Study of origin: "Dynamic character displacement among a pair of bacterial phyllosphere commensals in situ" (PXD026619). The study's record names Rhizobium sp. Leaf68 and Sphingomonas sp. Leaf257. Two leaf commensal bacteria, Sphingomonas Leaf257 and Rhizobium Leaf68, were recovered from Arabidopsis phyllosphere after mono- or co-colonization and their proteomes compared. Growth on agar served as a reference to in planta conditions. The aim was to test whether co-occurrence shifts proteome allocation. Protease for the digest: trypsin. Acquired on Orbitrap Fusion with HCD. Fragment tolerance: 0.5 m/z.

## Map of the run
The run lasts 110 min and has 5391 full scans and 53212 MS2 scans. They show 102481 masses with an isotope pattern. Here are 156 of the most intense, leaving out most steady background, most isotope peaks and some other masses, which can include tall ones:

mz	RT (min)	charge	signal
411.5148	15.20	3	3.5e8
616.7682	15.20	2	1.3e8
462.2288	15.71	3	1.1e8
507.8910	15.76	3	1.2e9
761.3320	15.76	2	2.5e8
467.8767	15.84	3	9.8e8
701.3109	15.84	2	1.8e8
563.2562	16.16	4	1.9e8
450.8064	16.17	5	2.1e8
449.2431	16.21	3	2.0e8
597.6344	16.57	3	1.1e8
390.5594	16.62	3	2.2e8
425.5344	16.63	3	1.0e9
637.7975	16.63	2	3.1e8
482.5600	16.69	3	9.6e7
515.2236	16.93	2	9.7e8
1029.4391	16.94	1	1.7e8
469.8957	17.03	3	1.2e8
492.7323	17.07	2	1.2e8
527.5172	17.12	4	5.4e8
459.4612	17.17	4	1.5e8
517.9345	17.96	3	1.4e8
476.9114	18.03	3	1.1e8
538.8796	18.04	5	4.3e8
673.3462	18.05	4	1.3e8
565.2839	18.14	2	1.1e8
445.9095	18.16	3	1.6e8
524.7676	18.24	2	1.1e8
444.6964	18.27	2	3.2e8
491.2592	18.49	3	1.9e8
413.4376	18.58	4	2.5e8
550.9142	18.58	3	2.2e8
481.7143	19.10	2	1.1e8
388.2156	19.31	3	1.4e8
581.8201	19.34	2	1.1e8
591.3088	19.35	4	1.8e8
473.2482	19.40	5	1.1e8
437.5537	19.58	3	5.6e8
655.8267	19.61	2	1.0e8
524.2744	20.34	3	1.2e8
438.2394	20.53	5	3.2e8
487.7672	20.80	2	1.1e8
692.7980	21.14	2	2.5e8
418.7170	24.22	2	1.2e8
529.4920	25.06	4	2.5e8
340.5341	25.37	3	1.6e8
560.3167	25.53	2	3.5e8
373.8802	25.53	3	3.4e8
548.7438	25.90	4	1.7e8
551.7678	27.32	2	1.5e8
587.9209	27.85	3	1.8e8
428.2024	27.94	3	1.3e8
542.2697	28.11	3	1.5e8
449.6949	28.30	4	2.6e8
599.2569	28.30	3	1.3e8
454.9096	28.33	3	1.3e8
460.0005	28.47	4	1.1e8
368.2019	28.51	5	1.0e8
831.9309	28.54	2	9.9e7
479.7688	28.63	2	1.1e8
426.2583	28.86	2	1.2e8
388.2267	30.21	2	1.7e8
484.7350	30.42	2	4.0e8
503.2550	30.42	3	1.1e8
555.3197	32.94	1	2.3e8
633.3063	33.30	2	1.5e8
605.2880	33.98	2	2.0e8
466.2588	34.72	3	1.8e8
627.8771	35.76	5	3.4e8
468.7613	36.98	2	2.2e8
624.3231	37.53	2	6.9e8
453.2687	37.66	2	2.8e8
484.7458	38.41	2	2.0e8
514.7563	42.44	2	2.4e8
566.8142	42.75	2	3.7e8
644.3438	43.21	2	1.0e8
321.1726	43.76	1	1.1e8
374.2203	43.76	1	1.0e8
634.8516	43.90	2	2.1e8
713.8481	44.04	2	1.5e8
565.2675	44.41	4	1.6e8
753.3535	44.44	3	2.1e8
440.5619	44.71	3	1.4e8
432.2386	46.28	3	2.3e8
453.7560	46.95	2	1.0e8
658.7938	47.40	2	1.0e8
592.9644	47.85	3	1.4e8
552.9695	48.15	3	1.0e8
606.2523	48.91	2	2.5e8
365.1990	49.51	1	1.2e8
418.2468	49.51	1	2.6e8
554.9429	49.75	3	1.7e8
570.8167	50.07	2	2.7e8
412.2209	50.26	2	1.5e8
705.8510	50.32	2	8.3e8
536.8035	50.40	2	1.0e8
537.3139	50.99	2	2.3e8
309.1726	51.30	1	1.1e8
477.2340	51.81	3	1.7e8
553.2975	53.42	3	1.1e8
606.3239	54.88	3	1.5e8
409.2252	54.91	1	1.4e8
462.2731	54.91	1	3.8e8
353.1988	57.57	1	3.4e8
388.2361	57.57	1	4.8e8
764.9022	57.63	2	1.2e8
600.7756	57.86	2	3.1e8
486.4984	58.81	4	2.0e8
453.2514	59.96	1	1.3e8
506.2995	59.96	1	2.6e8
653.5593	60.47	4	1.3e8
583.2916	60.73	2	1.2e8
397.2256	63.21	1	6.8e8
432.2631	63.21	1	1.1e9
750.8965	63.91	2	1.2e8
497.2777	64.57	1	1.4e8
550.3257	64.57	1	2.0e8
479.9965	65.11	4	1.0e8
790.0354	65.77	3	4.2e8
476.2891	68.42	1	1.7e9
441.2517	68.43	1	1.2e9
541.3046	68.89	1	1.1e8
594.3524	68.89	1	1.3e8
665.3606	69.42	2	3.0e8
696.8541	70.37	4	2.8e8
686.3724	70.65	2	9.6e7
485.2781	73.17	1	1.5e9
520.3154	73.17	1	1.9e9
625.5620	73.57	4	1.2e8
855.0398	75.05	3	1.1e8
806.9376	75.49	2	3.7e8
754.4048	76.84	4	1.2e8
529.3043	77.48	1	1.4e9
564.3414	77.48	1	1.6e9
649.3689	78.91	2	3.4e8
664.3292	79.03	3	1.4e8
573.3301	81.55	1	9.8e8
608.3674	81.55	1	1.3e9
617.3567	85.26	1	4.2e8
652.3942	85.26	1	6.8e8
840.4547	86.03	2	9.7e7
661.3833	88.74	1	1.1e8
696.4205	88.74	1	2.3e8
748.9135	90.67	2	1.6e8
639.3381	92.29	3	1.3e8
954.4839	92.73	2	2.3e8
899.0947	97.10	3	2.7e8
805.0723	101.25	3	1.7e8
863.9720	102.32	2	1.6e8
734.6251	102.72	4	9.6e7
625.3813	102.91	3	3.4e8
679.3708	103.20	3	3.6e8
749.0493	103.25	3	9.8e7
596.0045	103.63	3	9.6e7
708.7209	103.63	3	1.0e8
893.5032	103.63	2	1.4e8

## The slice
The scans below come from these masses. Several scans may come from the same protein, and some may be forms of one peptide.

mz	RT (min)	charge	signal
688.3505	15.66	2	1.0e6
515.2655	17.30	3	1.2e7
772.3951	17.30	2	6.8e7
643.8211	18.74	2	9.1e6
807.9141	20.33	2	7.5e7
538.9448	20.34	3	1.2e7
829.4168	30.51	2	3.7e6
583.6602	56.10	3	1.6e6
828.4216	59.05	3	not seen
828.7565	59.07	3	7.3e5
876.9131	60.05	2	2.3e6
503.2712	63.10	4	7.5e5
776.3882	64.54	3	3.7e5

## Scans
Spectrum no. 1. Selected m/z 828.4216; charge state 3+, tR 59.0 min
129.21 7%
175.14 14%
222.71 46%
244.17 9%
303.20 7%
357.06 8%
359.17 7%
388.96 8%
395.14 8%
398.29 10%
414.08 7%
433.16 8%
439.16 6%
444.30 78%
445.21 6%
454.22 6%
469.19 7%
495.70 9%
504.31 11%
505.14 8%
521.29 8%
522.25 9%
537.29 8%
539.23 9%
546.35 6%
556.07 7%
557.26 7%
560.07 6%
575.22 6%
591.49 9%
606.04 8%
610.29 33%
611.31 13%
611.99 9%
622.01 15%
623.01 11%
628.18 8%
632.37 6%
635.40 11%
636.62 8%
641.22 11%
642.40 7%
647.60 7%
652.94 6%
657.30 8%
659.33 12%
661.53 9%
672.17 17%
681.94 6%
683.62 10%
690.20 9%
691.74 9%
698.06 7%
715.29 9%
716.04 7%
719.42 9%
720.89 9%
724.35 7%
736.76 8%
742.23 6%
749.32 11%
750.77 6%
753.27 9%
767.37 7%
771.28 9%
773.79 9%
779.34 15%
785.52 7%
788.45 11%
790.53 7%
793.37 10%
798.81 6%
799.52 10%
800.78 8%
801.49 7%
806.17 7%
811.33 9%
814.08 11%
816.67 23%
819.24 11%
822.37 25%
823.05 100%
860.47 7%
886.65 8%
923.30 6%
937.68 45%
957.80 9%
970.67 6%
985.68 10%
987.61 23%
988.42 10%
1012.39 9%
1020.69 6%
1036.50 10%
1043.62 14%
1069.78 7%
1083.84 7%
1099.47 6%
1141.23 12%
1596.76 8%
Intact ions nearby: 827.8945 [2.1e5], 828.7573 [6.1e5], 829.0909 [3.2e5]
Proposed peptide: RLQPDGSEEEVGLADVATGDRLR
ID confidence: 0.99
Peak identities: 175.14 is y1, 444.30 is y3, 222.71 is y3^2+, 359.17 is y6^2+, 788.45 is y7, 537.29 is y10^2+, 672.17 is y13^2+, 736.76 is y14^2+, 937.68 is y18^2+, 1043.62 is y20^2+, 398.29 is b3, 610.29 is b5, 1012.39 is b9, 1596.76 is b15, 798.81 is b15^2+, 1020.69 is b20^2+, 611.99 is b11-H2O^2+, 129.21 is a1, 822.37 is p-H2O^3+, 445.21 is y3 M+1, 611.31 is b5 M+1

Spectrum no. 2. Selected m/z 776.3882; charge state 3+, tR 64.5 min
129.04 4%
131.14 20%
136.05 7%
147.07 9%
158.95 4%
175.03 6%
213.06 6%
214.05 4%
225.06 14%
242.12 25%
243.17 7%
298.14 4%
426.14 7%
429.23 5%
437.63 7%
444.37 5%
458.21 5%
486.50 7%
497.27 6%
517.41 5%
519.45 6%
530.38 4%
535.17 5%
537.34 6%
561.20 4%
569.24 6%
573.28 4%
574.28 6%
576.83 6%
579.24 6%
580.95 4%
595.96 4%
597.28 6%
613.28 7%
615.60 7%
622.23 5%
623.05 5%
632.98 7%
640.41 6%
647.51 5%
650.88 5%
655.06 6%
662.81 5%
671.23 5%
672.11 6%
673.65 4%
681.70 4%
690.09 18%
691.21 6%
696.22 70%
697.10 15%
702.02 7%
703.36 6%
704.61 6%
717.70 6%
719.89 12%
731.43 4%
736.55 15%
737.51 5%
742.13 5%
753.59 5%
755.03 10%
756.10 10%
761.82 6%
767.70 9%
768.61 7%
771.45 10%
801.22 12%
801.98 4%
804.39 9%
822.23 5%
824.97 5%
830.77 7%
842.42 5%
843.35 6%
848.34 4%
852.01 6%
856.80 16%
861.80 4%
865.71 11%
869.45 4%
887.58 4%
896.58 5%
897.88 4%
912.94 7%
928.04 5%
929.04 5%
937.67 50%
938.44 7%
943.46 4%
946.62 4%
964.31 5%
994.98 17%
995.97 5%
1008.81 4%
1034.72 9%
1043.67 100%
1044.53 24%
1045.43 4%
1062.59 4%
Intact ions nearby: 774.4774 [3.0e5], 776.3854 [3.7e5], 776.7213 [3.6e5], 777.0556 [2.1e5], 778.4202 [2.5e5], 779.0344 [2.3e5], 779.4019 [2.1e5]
Relative to scan 1, the neutral mass is about 156.10 Da lighter. The peaks in common include that scan's y1, y14^2+, y18^2+ and y20^2+. Moved by the same mass: scan 1's b3 to 242.12 (b2 here).
Proposed peptide: LQPDGSEEEVGLADVATGDRLR
ID confidence: 0.99
Peak identities: 175.03 is y1, 887.58 is y8, 736.55 is y14^2+, 801.22 is y15^2+, 865.71 is y16^2+, 937.67 is y18^2+, 994.98 is y19^2+, 1043.67 is y20^2+, 696.22 is y20^3+, 242.12 is b2, 771.45 is y7-NH3, 1034.72 is y20-H2O^2+, 225.06 is b2-NH3

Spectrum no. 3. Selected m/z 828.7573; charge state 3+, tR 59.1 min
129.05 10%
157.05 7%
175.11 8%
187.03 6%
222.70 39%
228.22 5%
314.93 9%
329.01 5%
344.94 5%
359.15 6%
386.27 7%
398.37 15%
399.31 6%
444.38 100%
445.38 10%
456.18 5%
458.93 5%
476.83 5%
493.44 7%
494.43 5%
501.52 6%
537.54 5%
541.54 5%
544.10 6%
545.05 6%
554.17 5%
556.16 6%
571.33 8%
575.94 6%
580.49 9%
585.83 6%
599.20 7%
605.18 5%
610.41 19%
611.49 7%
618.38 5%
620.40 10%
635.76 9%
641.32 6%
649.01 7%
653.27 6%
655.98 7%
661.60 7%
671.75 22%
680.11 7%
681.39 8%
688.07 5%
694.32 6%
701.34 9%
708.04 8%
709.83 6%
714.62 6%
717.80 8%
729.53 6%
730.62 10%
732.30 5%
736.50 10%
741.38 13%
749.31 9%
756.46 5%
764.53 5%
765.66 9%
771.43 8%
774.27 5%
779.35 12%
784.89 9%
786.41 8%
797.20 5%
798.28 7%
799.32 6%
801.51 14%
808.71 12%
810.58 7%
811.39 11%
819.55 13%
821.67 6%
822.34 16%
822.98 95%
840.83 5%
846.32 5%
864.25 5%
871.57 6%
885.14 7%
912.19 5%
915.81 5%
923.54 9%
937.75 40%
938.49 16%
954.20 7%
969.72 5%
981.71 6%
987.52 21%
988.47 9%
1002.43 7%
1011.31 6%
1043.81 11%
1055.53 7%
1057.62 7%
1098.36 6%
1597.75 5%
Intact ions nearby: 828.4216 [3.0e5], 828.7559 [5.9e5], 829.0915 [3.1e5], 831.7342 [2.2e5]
Proposed peptide: RLQPDGSEEEVGLADVATGDRLR via the M+1 peak
ID confidence: 0.99
Peak identities: 175.11 is y1, 444.38 is y3, 222.70 is y3^2+, 671.75 is y13^2+, 937.75 is y18^2+, 1043.81 is y20^2+, 398.37 is b3, 610.41 is b5, 741.38 is b14^2+, 771.43 is y7-NH3, 1055.53 is y10-H2O, 129.05 is a1, 736.50 is y14^2+ or b7-H2O, 445.38 is y3 M+1, 611.49 is b5 M+1

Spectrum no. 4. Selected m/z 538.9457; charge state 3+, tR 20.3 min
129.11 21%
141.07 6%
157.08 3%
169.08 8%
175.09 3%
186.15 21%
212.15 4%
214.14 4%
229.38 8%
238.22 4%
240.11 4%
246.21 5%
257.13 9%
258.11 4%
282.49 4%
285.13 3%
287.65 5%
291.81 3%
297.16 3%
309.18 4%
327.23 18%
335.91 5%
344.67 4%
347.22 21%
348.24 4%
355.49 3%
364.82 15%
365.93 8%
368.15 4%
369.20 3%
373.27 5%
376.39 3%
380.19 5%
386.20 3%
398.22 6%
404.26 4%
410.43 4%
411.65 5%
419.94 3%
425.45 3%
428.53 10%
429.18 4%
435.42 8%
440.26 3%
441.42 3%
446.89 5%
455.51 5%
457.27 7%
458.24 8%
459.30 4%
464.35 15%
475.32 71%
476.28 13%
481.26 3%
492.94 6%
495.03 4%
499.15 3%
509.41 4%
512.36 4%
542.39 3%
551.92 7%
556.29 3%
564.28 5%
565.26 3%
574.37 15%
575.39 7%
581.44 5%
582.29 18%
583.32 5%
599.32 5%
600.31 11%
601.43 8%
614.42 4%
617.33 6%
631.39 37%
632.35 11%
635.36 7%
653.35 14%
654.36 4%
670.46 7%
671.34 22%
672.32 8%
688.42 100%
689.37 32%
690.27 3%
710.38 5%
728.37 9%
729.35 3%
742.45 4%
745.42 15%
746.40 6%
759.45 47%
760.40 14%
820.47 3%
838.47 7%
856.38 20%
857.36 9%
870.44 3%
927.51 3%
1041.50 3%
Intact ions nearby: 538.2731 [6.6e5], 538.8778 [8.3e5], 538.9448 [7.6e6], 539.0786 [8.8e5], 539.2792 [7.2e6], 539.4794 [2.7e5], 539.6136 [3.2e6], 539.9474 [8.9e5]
Proposed peptide: APAGTTTAGQAGGVQTRA
ID confidence: 0.99
Peak identities: 246.21 is y2, 347.22 is y3, 475.32 is y4, 574.37 is y5, 631.39 is y6, 688.42 is y7, 759.45 is y8, 169.08 is b2, 240.11 is b3, 297.16 is b4, 398.22 is b5, 600.31 is b7, 671.34 is b8, 728.37 is b9, 364.82 is b9^2+, 856.38 is b10, 927.51 is b11, 464.35 is b11^2+, 1041.50 is b13, 457.27 is y4-H2O, 458.24 is y4-NH3, 556.29 is y5-H2O, 742.45 is y8-NH3, 435.42 is y9-H2O^2+, 481.26 is b6-H2O, 582.29 is b7-H2O, 653.35 is b8-H2O, 212.15 is a3, 476.28 is y4 M+1, 575.39 is y5 M+1, 583.32 is b7-H2O M+1, 632.35 is y6 M+1, 654.36 is b8-H2O M+1, 672.32 is b8 M+1, 689.37 is y7 M+1, 729.35 is b9 M+1, 760.40 is y8 M+1, 857.36 is b10 M+1

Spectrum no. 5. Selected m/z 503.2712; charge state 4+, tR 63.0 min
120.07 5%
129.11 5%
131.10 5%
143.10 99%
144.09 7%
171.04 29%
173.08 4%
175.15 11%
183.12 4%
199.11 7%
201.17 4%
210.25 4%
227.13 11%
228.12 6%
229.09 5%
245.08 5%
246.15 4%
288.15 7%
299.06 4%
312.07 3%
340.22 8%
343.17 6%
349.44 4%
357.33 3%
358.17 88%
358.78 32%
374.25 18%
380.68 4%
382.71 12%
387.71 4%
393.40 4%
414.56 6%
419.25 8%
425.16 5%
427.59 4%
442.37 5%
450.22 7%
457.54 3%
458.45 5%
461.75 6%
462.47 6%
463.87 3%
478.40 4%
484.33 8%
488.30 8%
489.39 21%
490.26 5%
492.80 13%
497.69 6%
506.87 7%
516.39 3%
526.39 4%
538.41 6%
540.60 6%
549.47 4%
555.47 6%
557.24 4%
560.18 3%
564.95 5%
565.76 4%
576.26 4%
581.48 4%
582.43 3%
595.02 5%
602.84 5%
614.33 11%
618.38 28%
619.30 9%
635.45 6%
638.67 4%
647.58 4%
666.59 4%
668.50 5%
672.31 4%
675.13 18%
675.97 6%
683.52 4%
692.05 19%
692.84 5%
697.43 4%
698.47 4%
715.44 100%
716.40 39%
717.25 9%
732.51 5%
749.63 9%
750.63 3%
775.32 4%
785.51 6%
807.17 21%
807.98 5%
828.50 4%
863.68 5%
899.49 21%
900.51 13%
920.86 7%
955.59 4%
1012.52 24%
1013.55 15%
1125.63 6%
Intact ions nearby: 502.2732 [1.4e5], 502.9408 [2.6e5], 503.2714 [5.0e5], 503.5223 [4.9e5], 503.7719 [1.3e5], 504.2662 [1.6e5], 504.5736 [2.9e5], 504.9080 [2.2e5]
Proposed peptide: AVGGLDDVRADLLPEDKAR
ID confidence: 0.99
Peak identities: 175.15 is y1, 374.25 is y3, 489.39 is y4, 618.38 is y5, 715.44 is y6, 358.17 is y6^2+, 828.50 is y7, 692.05 is y12^2+, 749.63 is y13^2+, 807.17 is y14^2+, 614.33 is y17^3+, 171.04 is b2, 442.37 is b9^2+, 143.10 is a2, 490.26 is y4 M+1, 619.30 is y5 M+1, 716.40 is y6 M+1

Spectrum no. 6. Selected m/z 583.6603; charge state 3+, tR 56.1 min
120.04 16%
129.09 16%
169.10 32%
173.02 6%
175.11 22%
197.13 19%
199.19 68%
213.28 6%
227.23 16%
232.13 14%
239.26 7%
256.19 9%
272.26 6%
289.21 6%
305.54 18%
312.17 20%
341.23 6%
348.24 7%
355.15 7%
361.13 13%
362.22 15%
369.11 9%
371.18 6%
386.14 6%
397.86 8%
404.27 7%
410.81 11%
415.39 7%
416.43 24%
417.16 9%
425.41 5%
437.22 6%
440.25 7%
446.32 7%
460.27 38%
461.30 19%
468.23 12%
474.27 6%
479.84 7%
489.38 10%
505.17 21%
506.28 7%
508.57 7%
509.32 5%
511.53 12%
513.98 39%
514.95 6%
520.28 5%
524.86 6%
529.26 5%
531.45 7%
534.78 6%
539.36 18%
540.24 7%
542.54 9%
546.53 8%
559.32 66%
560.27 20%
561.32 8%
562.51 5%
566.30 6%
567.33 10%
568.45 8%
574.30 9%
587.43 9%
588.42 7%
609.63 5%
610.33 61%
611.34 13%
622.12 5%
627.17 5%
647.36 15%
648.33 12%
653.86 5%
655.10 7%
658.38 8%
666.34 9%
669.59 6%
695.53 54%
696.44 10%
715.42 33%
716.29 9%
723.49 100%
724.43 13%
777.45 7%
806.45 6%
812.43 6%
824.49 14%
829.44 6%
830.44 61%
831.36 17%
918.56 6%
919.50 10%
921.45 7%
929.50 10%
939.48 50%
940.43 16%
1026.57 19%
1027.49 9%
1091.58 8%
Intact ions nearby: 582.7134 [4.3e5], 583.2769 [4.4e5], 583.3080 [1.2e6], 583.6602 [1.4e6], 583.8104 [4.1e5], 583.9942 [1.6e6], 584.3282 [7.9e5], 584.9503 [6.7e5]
Proposed peptide: VRPGEAIPVDGVVVEGR
ID confidence: 0.99
Peak identities: 175.11 is y1, 232.13 is y2, 361.13 is y3, 460.27 is y4, 559.32 is y5, 658.38 is y6, 715.42 is y7, 830.44 is y8, 929.50 is y9, 1026.57 is y10, 513.98 is y10^2+, 256.19 is b2, 129.09 is b2^2+, 539.36 is b5, 610.33 is b6, 723.49 is b7, 362.22 is b7^2+, 410.81 is b8^2+, 919.50 is b9, 1091.58 is b11, 546.53 is b11^2+, 812.43 is y8-H2O, 540.24 is b5 M+1, 560.27 is y5 M+1, 611.34 is b6 M+1, 716.29 is y7 M+1, 724.43 is b7 M+1, 831.36 is y8 M+1, 1027.49 is y10 M+1

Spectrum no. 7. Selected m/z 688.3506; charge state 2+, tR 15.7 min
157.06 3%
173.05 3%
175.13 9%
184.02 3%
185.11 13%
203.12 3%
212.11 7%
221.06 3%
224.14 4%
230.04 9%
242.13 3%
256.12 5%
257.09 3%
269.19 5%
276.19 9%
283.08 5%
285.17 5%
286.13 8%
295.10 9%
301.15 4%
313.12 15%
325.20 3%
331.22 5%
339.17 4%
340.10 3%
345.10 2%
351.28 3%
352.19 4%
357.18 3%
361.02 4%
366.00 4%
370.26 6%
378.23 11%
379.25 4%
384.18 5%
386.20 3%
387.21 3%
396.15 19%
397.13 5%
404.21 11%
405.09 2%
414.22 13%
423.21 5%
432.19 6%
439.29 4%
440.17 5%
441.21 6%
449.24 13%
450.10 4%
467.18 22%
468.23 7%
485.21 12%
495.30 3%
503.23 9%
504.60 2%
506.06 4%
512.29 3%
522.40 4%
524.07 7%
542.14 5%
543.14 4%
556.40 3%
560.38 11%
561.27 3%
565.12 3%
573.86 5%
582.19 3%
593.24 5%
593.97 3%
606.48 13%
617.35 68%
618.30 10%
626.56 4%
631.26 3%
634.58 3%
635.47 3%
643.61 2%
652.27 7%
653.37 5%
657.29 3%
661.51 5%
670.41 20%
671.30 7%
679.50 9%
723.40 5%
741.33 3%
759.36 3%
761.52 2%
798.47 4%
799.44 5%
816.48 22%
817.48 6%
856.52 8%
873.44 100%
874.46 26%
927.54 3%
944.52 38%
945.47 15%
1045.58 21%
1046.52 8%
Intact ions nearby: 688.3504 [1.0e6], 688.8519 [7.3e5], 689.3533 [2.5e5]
Proposed peptide: AGTTTAGQAGGVQTR
ID confidence: 0.99
Peak identities: 175.13 is y1, 276.19 is y2, 404.21 is y3, 560.38 is y5, 617.35 is y6, 816.48 is y8, 873.44 is y9, 944.52 is y10, 1045.58 is y11, 230.04 is b3, 331.22 is b4, 432.19 is b5, 759.36 is b9, 386.20 is y3-H2O, 387.21 is y3-NH3, 212.11 is b3-H2O, 313.12 is b4-H2O, 414.22 is b5-H2O, 485.21 is b6-H2O, 741.33 is b9-H2O, 503.23 is b6 or y4, 670.41 is y7-H2O or b8-H2O, 679.50 is p-H2O^2+, 405.09 is y3 M+1, 561.27 is y5 M+1, 618.30 is y6 M+1, 817.48 is y8 M+1, 874.46 is y9 M+1, 945.47 is y10 M+1, 1046.52 is y11 M+1

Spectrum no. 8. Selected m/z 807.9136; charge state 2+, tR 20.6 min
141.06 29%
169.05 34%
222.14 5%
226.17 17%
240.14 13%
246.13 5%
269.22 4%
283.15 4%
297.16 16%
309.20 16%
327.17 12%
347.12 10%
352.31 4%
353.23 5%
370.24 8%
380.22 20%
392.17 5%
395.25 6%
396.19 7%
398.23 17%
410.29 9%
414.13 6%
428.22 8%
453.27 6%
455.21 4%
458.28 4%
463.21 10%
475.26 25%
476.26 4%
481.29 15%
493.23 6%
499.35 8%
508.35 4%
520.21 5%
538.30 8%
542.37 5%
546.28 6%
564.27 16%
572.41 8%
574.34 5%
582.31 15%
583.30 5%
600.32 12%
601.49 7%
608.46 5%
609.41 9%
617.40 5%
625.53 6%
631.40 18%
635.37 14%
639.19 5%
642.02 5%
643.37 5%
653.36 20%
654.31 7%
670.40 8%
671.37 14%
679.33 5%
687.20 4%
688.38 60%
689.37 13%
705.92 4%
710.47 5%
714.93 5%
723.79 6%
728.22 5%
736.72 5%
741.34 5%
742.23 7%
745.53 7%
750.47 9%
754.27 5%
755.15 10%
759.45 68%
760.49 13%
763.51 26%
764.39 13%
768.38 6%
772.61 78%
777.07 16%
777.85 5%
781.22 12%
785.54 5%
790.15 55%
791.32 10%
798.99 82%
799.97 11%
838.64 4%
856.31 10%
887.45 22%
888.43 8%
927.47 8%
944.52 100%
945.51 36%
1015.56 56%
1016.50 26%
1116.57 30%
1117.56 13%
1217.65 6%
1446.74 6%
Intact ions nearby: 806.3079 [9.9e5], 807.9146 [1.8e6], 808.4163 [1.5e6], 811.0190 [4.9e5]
The same neutral mass as scan 4, in a different charge state and at about the same time. The peaks in common include that scan's b11, y2, y3, y4, y5, y6, y7 and y8.
Proposed peptide: APAGTTTAGQAGGVQTRA
ID confidence: 0.99
Peak identities: 246.13 is y2, 347.12 is y3, 475.26 is y4, 574.34 is y5, 631.40 is y6, 688.38 is y7, 759.45 is y8, 887.45 is y9, 944.52 is y10, 1015.56 is y11, 508.35 is y11^2+, 1116.57 is y12, 1217.65 is y13, 609.41 is y13^2+, 1446.74 is y16, 772.61 is y17^2+, 169.05 is b2, 240.14 is b3, 297.16 is b4, 398.23 is b5, 499.35 is b6, 600.32 is b7, 671.37 is b8, 728.22 is b9, 856.31 is b10, 927.47 is b11, 458.28 is y4-NH3, 670.40 is y7-H2O, 741.34 is y8-H2O, 222.14 is b3-H2O, 380.22 is b5-H2O, 481.29 is b6-H2O, 582.31 is b7-H2O, 653.36 is b8-H2O, 710.47 is b9-H2O, 141.06 is a2, 269.22 is a4, 370.24 is a5, 572.41 is a7, 643.37 is a8, 763.51 is b17^2+ or y17-H2O^2+, 798.99 is p-H2O^2+, 476.26 is y4 M+1, 689.37 is y7 M+1, 760.49 is y8 M+1, 888.43 is y9 M+1, 945.51 is y10 M+1, 1016.50 is y11 M+1, 1117.56 is y12 M+1

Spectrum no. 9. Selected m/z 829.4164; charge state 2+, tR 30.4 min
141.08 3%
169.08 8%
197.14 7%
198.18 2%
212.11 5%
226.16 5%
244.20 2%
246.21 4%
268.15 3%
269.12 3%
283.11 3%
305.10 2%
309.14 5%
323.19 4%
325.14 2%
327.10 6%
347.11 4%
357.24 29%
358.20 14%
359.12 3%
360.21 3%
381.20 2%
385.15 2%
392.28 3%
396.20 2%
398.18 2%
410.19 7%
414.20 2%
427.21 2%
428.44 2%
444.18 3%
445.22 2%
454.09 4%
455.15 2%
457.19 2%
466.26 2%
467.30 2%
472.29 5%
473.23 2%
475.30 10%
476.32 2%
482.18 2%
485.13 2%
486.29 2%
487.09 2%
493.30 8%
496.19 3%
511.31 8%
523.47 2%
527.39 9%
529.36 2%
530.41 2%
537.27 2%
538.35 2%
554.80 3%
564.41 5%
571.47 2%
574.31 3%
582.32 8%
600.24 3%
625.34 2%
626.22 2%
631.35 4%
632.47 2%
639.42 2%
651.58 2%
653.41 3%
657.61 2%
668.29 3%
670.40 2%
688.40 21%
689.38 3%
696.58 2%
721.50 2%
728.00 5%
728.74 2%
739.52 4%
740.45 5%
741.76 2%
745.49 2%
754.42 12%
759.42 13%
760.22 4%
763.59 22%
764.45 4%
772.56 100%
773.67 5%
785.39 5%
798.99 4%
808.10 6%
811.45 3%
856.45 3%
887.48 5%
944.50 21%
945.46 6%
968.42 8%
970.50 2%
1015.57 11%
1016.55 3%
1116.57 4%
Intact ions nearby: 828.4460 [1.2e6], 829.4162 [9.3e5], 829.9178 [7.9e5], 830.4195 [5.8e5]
Against scan 4, the neutral mass is about 43.00 Da heavier. The peaks in common include that scan's y2, y4, y5, y6, y7 and y8. Shifted by that mass: that scan's b2 to 212.11, b3 to 283.11, b11 to 970.50.
Proposed peptide: (carb)-APAGTTTAGQAGGVQTRA
ID confidence: 0.80
Peak identities: 246.21 is y2, 475.30 is y4, 574.31 is y5, 631.35 is y6, 688.40 is y7, 759.42 is y8, 887.48 is y9, 944.50 is y10, 1015.57 is y11, 1116.57 is y12, 772.56 is y17^2+, 212.11 is b2, 283.11 is b3, 970.50 is b11, 670.40 is y7-H2O, 763.59 is y17-H2O^2+, 625.34 is b7-H2O, 476.32 is y4 M+1, 689.38 is y7 M+1, 760.22 is y8 M+1, 945.46 is y10 M+1, 1016.55 is y11 M+1

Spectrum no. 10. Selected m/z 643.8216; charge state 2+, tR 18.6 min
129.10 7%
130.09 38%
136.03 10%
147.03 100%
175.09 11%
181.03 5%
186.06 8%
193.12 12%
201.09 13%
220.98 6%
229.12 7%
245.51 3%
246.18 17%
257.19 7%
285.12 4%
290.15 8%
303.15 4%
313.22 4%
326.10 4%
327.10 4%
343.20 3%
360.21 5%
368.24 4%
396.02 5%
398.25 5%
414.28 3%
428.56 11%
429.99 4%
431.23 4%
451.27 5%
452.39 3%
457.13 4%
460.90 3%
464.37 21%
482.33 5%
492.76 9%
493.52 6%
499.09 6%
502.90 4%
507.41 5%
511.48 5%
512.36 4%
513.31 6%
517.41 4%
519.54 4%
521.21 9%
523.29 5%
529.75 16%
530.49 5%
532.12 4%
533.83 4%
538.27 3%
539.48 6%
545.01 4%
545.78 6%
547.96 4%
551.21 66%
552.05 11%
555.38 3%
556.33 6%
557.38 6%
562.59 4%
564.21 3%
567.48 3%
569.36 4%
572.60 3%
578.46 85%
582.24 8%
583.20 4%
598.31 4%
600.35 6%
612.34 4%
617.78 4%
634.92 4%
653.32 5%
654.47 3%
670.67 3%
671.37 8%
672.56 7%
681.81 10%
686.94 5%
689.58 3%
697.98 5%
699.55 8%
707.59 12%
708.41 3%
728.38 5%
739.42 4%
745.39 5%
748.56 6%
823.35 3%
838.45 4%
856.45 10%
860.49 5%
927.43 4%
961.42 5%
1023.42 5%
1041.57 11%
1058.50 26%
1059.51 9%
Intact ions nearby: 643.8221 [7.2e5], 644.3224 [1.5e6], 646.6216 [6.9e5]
Compared with scan 8, the neutral mass is about 328.18 Da lighter. Shared peaks include scan 8's b5, b7, b8, b9, b10 and b11. Shifted by that mass: that scan's y4 to 147.03 (y1 here), y5 to 246.18 (y2 here), y6 to 303.15 (y3 here), y7 to 360.21 (y4 here), y8 to 431.23 (y5 here).
Proposed peptide: APAGTTTAGQAGGVQ
ID confidence: 0.99
Peak identities: 147.03 is y1, 246.18 is y2, 303.15 is y3, 360.21 is y4, 431.23 is y5, 398.25 is b5, 600.35 is b7, 671.37 is b8, 728.38 is b9, 856.45 is b10, 927.43 is b11, 1041.57 is b13, 129.10 is y1-H2O, 130.09 is y1-NH3, 229.12 is y2-NH3, 343.20 is y4-NH3, 582.24 is b7-H2O, 653.32 is b8-H2O, 838.45 is b10-H2O, 1023.42 is b13-H2O, 583.20 is b7-H2O M+1

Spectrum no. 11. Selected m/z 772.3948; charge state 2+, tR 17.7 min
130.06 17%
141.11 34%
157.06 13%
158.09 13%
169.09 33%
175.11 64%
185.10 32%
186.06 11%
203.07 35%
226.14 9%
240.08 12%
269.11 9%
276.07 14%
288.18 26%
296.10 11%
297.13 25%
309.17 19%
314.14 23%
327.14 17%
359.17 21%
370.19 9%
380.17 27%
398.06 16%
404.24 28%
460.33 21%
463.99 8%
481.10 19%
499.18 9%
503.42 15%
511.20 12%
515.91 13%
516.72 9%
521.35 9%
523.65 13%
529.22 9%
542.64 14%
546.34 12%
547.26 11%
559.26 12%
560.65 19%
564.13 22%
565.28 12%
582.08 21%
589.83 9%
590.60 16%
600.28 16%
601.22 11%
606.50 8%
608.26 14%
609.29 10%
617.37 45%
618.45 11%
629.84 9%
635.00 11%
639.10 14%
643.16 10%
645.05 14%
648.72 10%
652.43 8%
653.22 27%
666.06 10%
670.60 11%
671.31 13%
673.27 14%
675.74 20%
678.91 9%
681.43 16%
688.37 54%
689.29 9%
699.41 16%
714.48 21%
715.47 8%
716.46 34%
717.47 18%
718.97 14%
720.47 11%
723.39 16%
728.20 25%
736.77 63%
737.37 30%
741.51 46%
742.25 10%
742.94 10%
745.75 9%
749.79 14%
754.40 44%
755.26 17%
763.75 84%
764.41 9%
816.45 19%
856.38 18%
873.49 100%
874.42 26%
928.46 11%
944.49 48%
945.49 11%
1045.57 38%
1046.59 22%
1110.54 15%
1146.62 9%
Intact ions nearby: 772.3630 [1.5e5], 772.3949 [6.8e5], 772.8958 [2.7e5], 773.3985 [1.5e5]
Compared with scan 8, this peptide measures about 71.04 Da lighter. Recurring here: scan 8's b2, b3, b4, b5, b6, b7, b8 and b10. Shifted by that mass: that scan's y2 to 175.11 (y1 here), y3 to 276.07 (y2 here), y4 to 404.24 (y3 here), y5 to 503.42 (y4 here), y7 to 617.37 (y6 here).
Proposed peptide: APAGTTTAGQAGGVQTR
ID confidence: 0.99
Peak identities: 175.11 is y1, 276.07 is y2, 404.24 is y3, 503.42 is y4, 617.37 is y6, 688.37 is y7, 816.45 is y8, 873.49 is y9, 944.49 is y10, 1045.57 is y11, 1146.62 is y12, 736.77 is y16^2+, 169.09 is b2, 240.08 is b3, 297.13 is b4, 398.06 is b5, 499.18 is b6, 600.28 is b7, 671.31 is b8, 856.38 is b10, 158.09 is y1-NH3, 380.17 is b5-H2O, 141.11 is a2, 269.11 is a4, 370.19 is a5, 763.75 is p-H2O^2+, 618.45 is y6 M+1, 689.29 is y7 M+1, 874.42 is y9 M+1, 945.49 is y10 M+1, 1046.59 is y11 M+1

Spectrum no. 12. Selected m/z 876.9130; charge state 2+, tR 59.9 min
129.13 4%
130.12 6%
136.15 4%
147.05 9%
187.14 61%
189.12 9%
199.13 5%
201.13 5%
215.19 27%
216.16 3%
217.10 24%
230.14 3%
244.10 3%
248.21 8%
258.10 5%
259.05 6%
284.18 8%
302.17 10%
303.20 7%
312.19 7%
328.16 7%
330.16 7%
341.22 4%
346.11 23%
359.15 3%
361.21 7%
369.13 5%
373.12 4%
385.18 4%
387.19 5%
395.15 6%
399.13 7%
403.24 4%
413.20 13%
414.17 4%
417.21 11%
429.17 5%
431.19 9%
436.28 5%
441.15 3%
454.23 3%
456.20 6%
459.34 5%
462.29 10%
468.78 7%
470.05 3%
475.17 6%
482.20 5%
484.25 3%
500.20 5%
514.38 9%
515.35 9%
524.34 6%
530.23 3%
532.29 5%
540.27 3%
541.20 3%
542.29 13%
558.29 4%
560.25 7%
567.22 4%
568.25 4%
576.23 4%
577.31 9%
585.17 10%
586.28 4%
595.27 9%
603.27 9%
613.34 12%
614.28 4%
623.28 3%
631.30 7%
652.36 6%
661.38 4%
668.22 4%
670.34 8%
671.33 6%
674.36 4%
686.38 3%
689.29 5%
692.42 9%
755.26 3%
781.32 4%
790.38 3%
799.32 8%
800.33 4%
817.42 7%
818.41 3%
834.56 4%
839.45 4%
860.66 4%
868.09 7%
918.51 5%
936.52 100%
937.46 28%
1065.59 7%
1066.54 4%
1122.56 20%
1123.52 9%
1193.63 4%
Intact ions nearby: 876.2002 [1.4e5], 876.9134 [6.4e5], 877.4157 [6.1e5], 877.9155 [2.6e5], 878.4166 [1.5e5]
Proposed peptide: TLSEEAGEPFDDTLTK
ID confidence: 0.99
Peak identities: 147.05 is y1, 248.21 is y2, 361.21 is y3, 462.29 is y4, 577.31 is y5, 692.42 is y6, 839.45 is y7, 936.52 is y8, 1065.59 is y9, 1122.56 is y10, 1193.63 is y11, 215.19 is b2, 302.17 is b3, 431.19 is b4, 560.25 is b5, 631.30 is b6, 129.13 is y1-H2O, 130.12 is y1-NH3, 230.14 is y2-H2O, 674.36 is y6-H2O, 918.51 is y8-H2O, 284.18 is b3-H2O, 413.20 is b4-H2O, 542.29 is b5-H2O, 613.34 is b6-H2O, 670.34 is b7-H2O, 799.32 is b8-H2O, 187.14 is a2, 403.24 is a4, 532.29 is a5, 603.27 is a6, 414.17 is b4-H2O M+1, 800.33 is b8-H2O M+1, 937.46 is y8 M+1, 1066.54 is y9 M+1, 1123.52 is y10 M+1

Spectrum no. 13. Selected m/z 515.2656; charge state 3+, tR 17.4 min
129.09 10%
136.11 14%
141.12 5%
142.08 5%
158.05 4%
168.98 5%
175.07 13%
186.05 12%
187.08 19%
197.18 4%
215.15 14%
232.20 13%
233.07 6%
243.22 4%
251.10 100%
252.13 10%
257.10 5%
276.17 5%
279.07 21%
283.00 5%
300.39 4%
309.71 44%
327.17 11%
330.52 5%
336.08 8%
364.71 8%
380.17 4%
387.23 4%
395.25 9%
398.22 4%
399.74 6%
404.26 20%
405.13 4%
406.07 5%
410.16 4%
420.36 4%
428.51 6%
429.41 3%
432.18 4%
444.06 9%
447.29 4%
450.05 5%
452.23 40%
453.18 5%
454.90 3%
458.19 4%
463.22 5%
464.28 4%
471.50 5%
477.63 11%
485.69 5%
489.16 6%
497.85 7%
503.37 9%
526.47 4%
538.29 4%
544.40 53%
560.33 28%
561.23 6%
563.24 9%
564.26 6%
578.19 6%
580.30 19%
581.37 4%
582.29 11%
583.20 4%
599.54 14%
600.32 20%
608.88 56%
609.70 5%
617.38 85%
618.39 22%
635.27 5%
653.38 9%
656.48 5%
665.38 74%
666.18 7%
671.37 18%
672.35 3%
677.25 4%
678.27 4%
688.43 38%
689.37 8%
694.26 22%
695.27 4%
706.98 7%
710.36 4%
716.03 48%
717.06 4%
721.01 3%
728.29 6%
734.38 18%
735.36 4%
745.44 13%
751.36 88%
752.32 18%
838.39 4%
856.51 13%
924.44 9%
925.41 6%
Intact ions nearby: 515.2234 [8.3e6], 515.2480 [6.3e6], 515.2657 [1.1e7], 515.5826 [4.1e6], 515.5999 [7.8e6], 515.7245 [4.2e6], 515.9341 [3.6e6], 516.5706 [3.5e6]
The same neutral mass as scan 11, in a different charge state and at about the same time. Shared peaks include that scan's b8, b10, y1, y2, y3, y4, y6 and y7.
Proposed peptide: APAGTTTAGQAGGVQTR
ID confidence: 0.95
Runners-up: APAGTATTGQAGGVQTR (prob. 0.05)
Peak identities for the first candidate: 175.07 is y1, 276.17 is y2, 404.26 is y3, 503.37 is y4, 560.33 is y5, 617.38 is y6, 688.43 is y7, 398.22 is b5, 600.32 is b7, 671.37 is b8, 856.51 is b10, 387.23 is y3-NH3, 582.29 is b7-H2O, 327.17 is b8-H2O^2+, 141.12 is a2, 405.13 is y3 M+1, 561.23 is y5 M+1, 583.20 is b7-H2O M+1, 618.39 is y6 M+1, 672.35 is b8 M+1, 689.37 is y7 M+1

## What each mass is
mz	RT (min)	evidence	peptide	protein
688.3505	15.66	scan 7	AGTTTAGQAGGVQTR	Biopolymer transport protein ExbB (A0ABU5LQ24)
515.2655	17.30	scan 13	APAGTTTAGQAGGVQTR	Biopolymer transport protein ExbB (A0ABU5LQ24)
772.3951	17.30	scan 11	APAGTTTAGQAGGVQTR	Biopolymer transport protein ExbB (A0ABU5LQ24)
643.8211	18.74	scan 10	APAGTTTAGQAGGVQ	Biopolymer transport protein ExbB (A0ABU5LQ24)
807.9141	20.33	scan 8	APAGTTTAGQAGGVQTRA	Biopolymer transport protein ExbB (A0ABU5LQ24)
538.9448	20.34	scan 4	APAGTTTAGQAGGVQTRA	Biopolymer transport protein ExbB (A0ABU5LQ24)
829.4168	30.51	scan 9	(carb)-APAGTTTAGQAGGVQTRA (uncertain)	Biopolymer transport protein ExbB (A0ABU5LQ24), if the peptide is right
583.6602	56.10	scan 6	VRPGEAIPVDGVVVEGR	Heavy metal translocating P-type ATPase (A0A7Y7QZQ4)
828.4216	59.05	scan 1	RLQPDGSEEEVGLADVATGDRLR	Heavy metal translocating P-type ATPase (A0A7Y7QZQ4)
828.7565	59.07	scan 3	RLQPDGSEEEVGLADVATGDRLR via the M+1 peak	Heavy metal translocating P-type ATPase (A0A7Y7QZQ4)
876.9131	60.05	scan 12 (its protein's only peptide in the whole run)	TLSEEAGEPFDDTLTK	DUF3072 domain-containing protein (A0ABU5LTS2) (rests on one peptide)
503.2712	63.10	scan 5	AVGGLDDVRADLLPEDKAR	Heavy metal translocating P-type ATPase (A0A7Y7QZQ4)
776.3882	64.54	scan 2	LQPDGSEEEVGLADVATGDRLR	Heavy metal translocating P-type ATPase (A0A7Y7QZQ4)

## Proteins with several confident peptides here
- Scans 1, 2, 3, 5 and 6: 4 peptides of Heavy metal translocating P-type ATPase (HKX05_16140, A0A7Y7QZQ4, Sphingomonas sanguinis). These scans cover residues 247-286 and 609-627 of its 756 residues.
- Scans 4, 7, 8, 10, 11 and 13: 4 peptides of Biopolymer transport protein ExbB (N4G62_08375, A0ABU5LQ24, Sphingomonas sanguinis). These scans cover residues 247-264 of its 264 residues. Scan 9 may belong here too.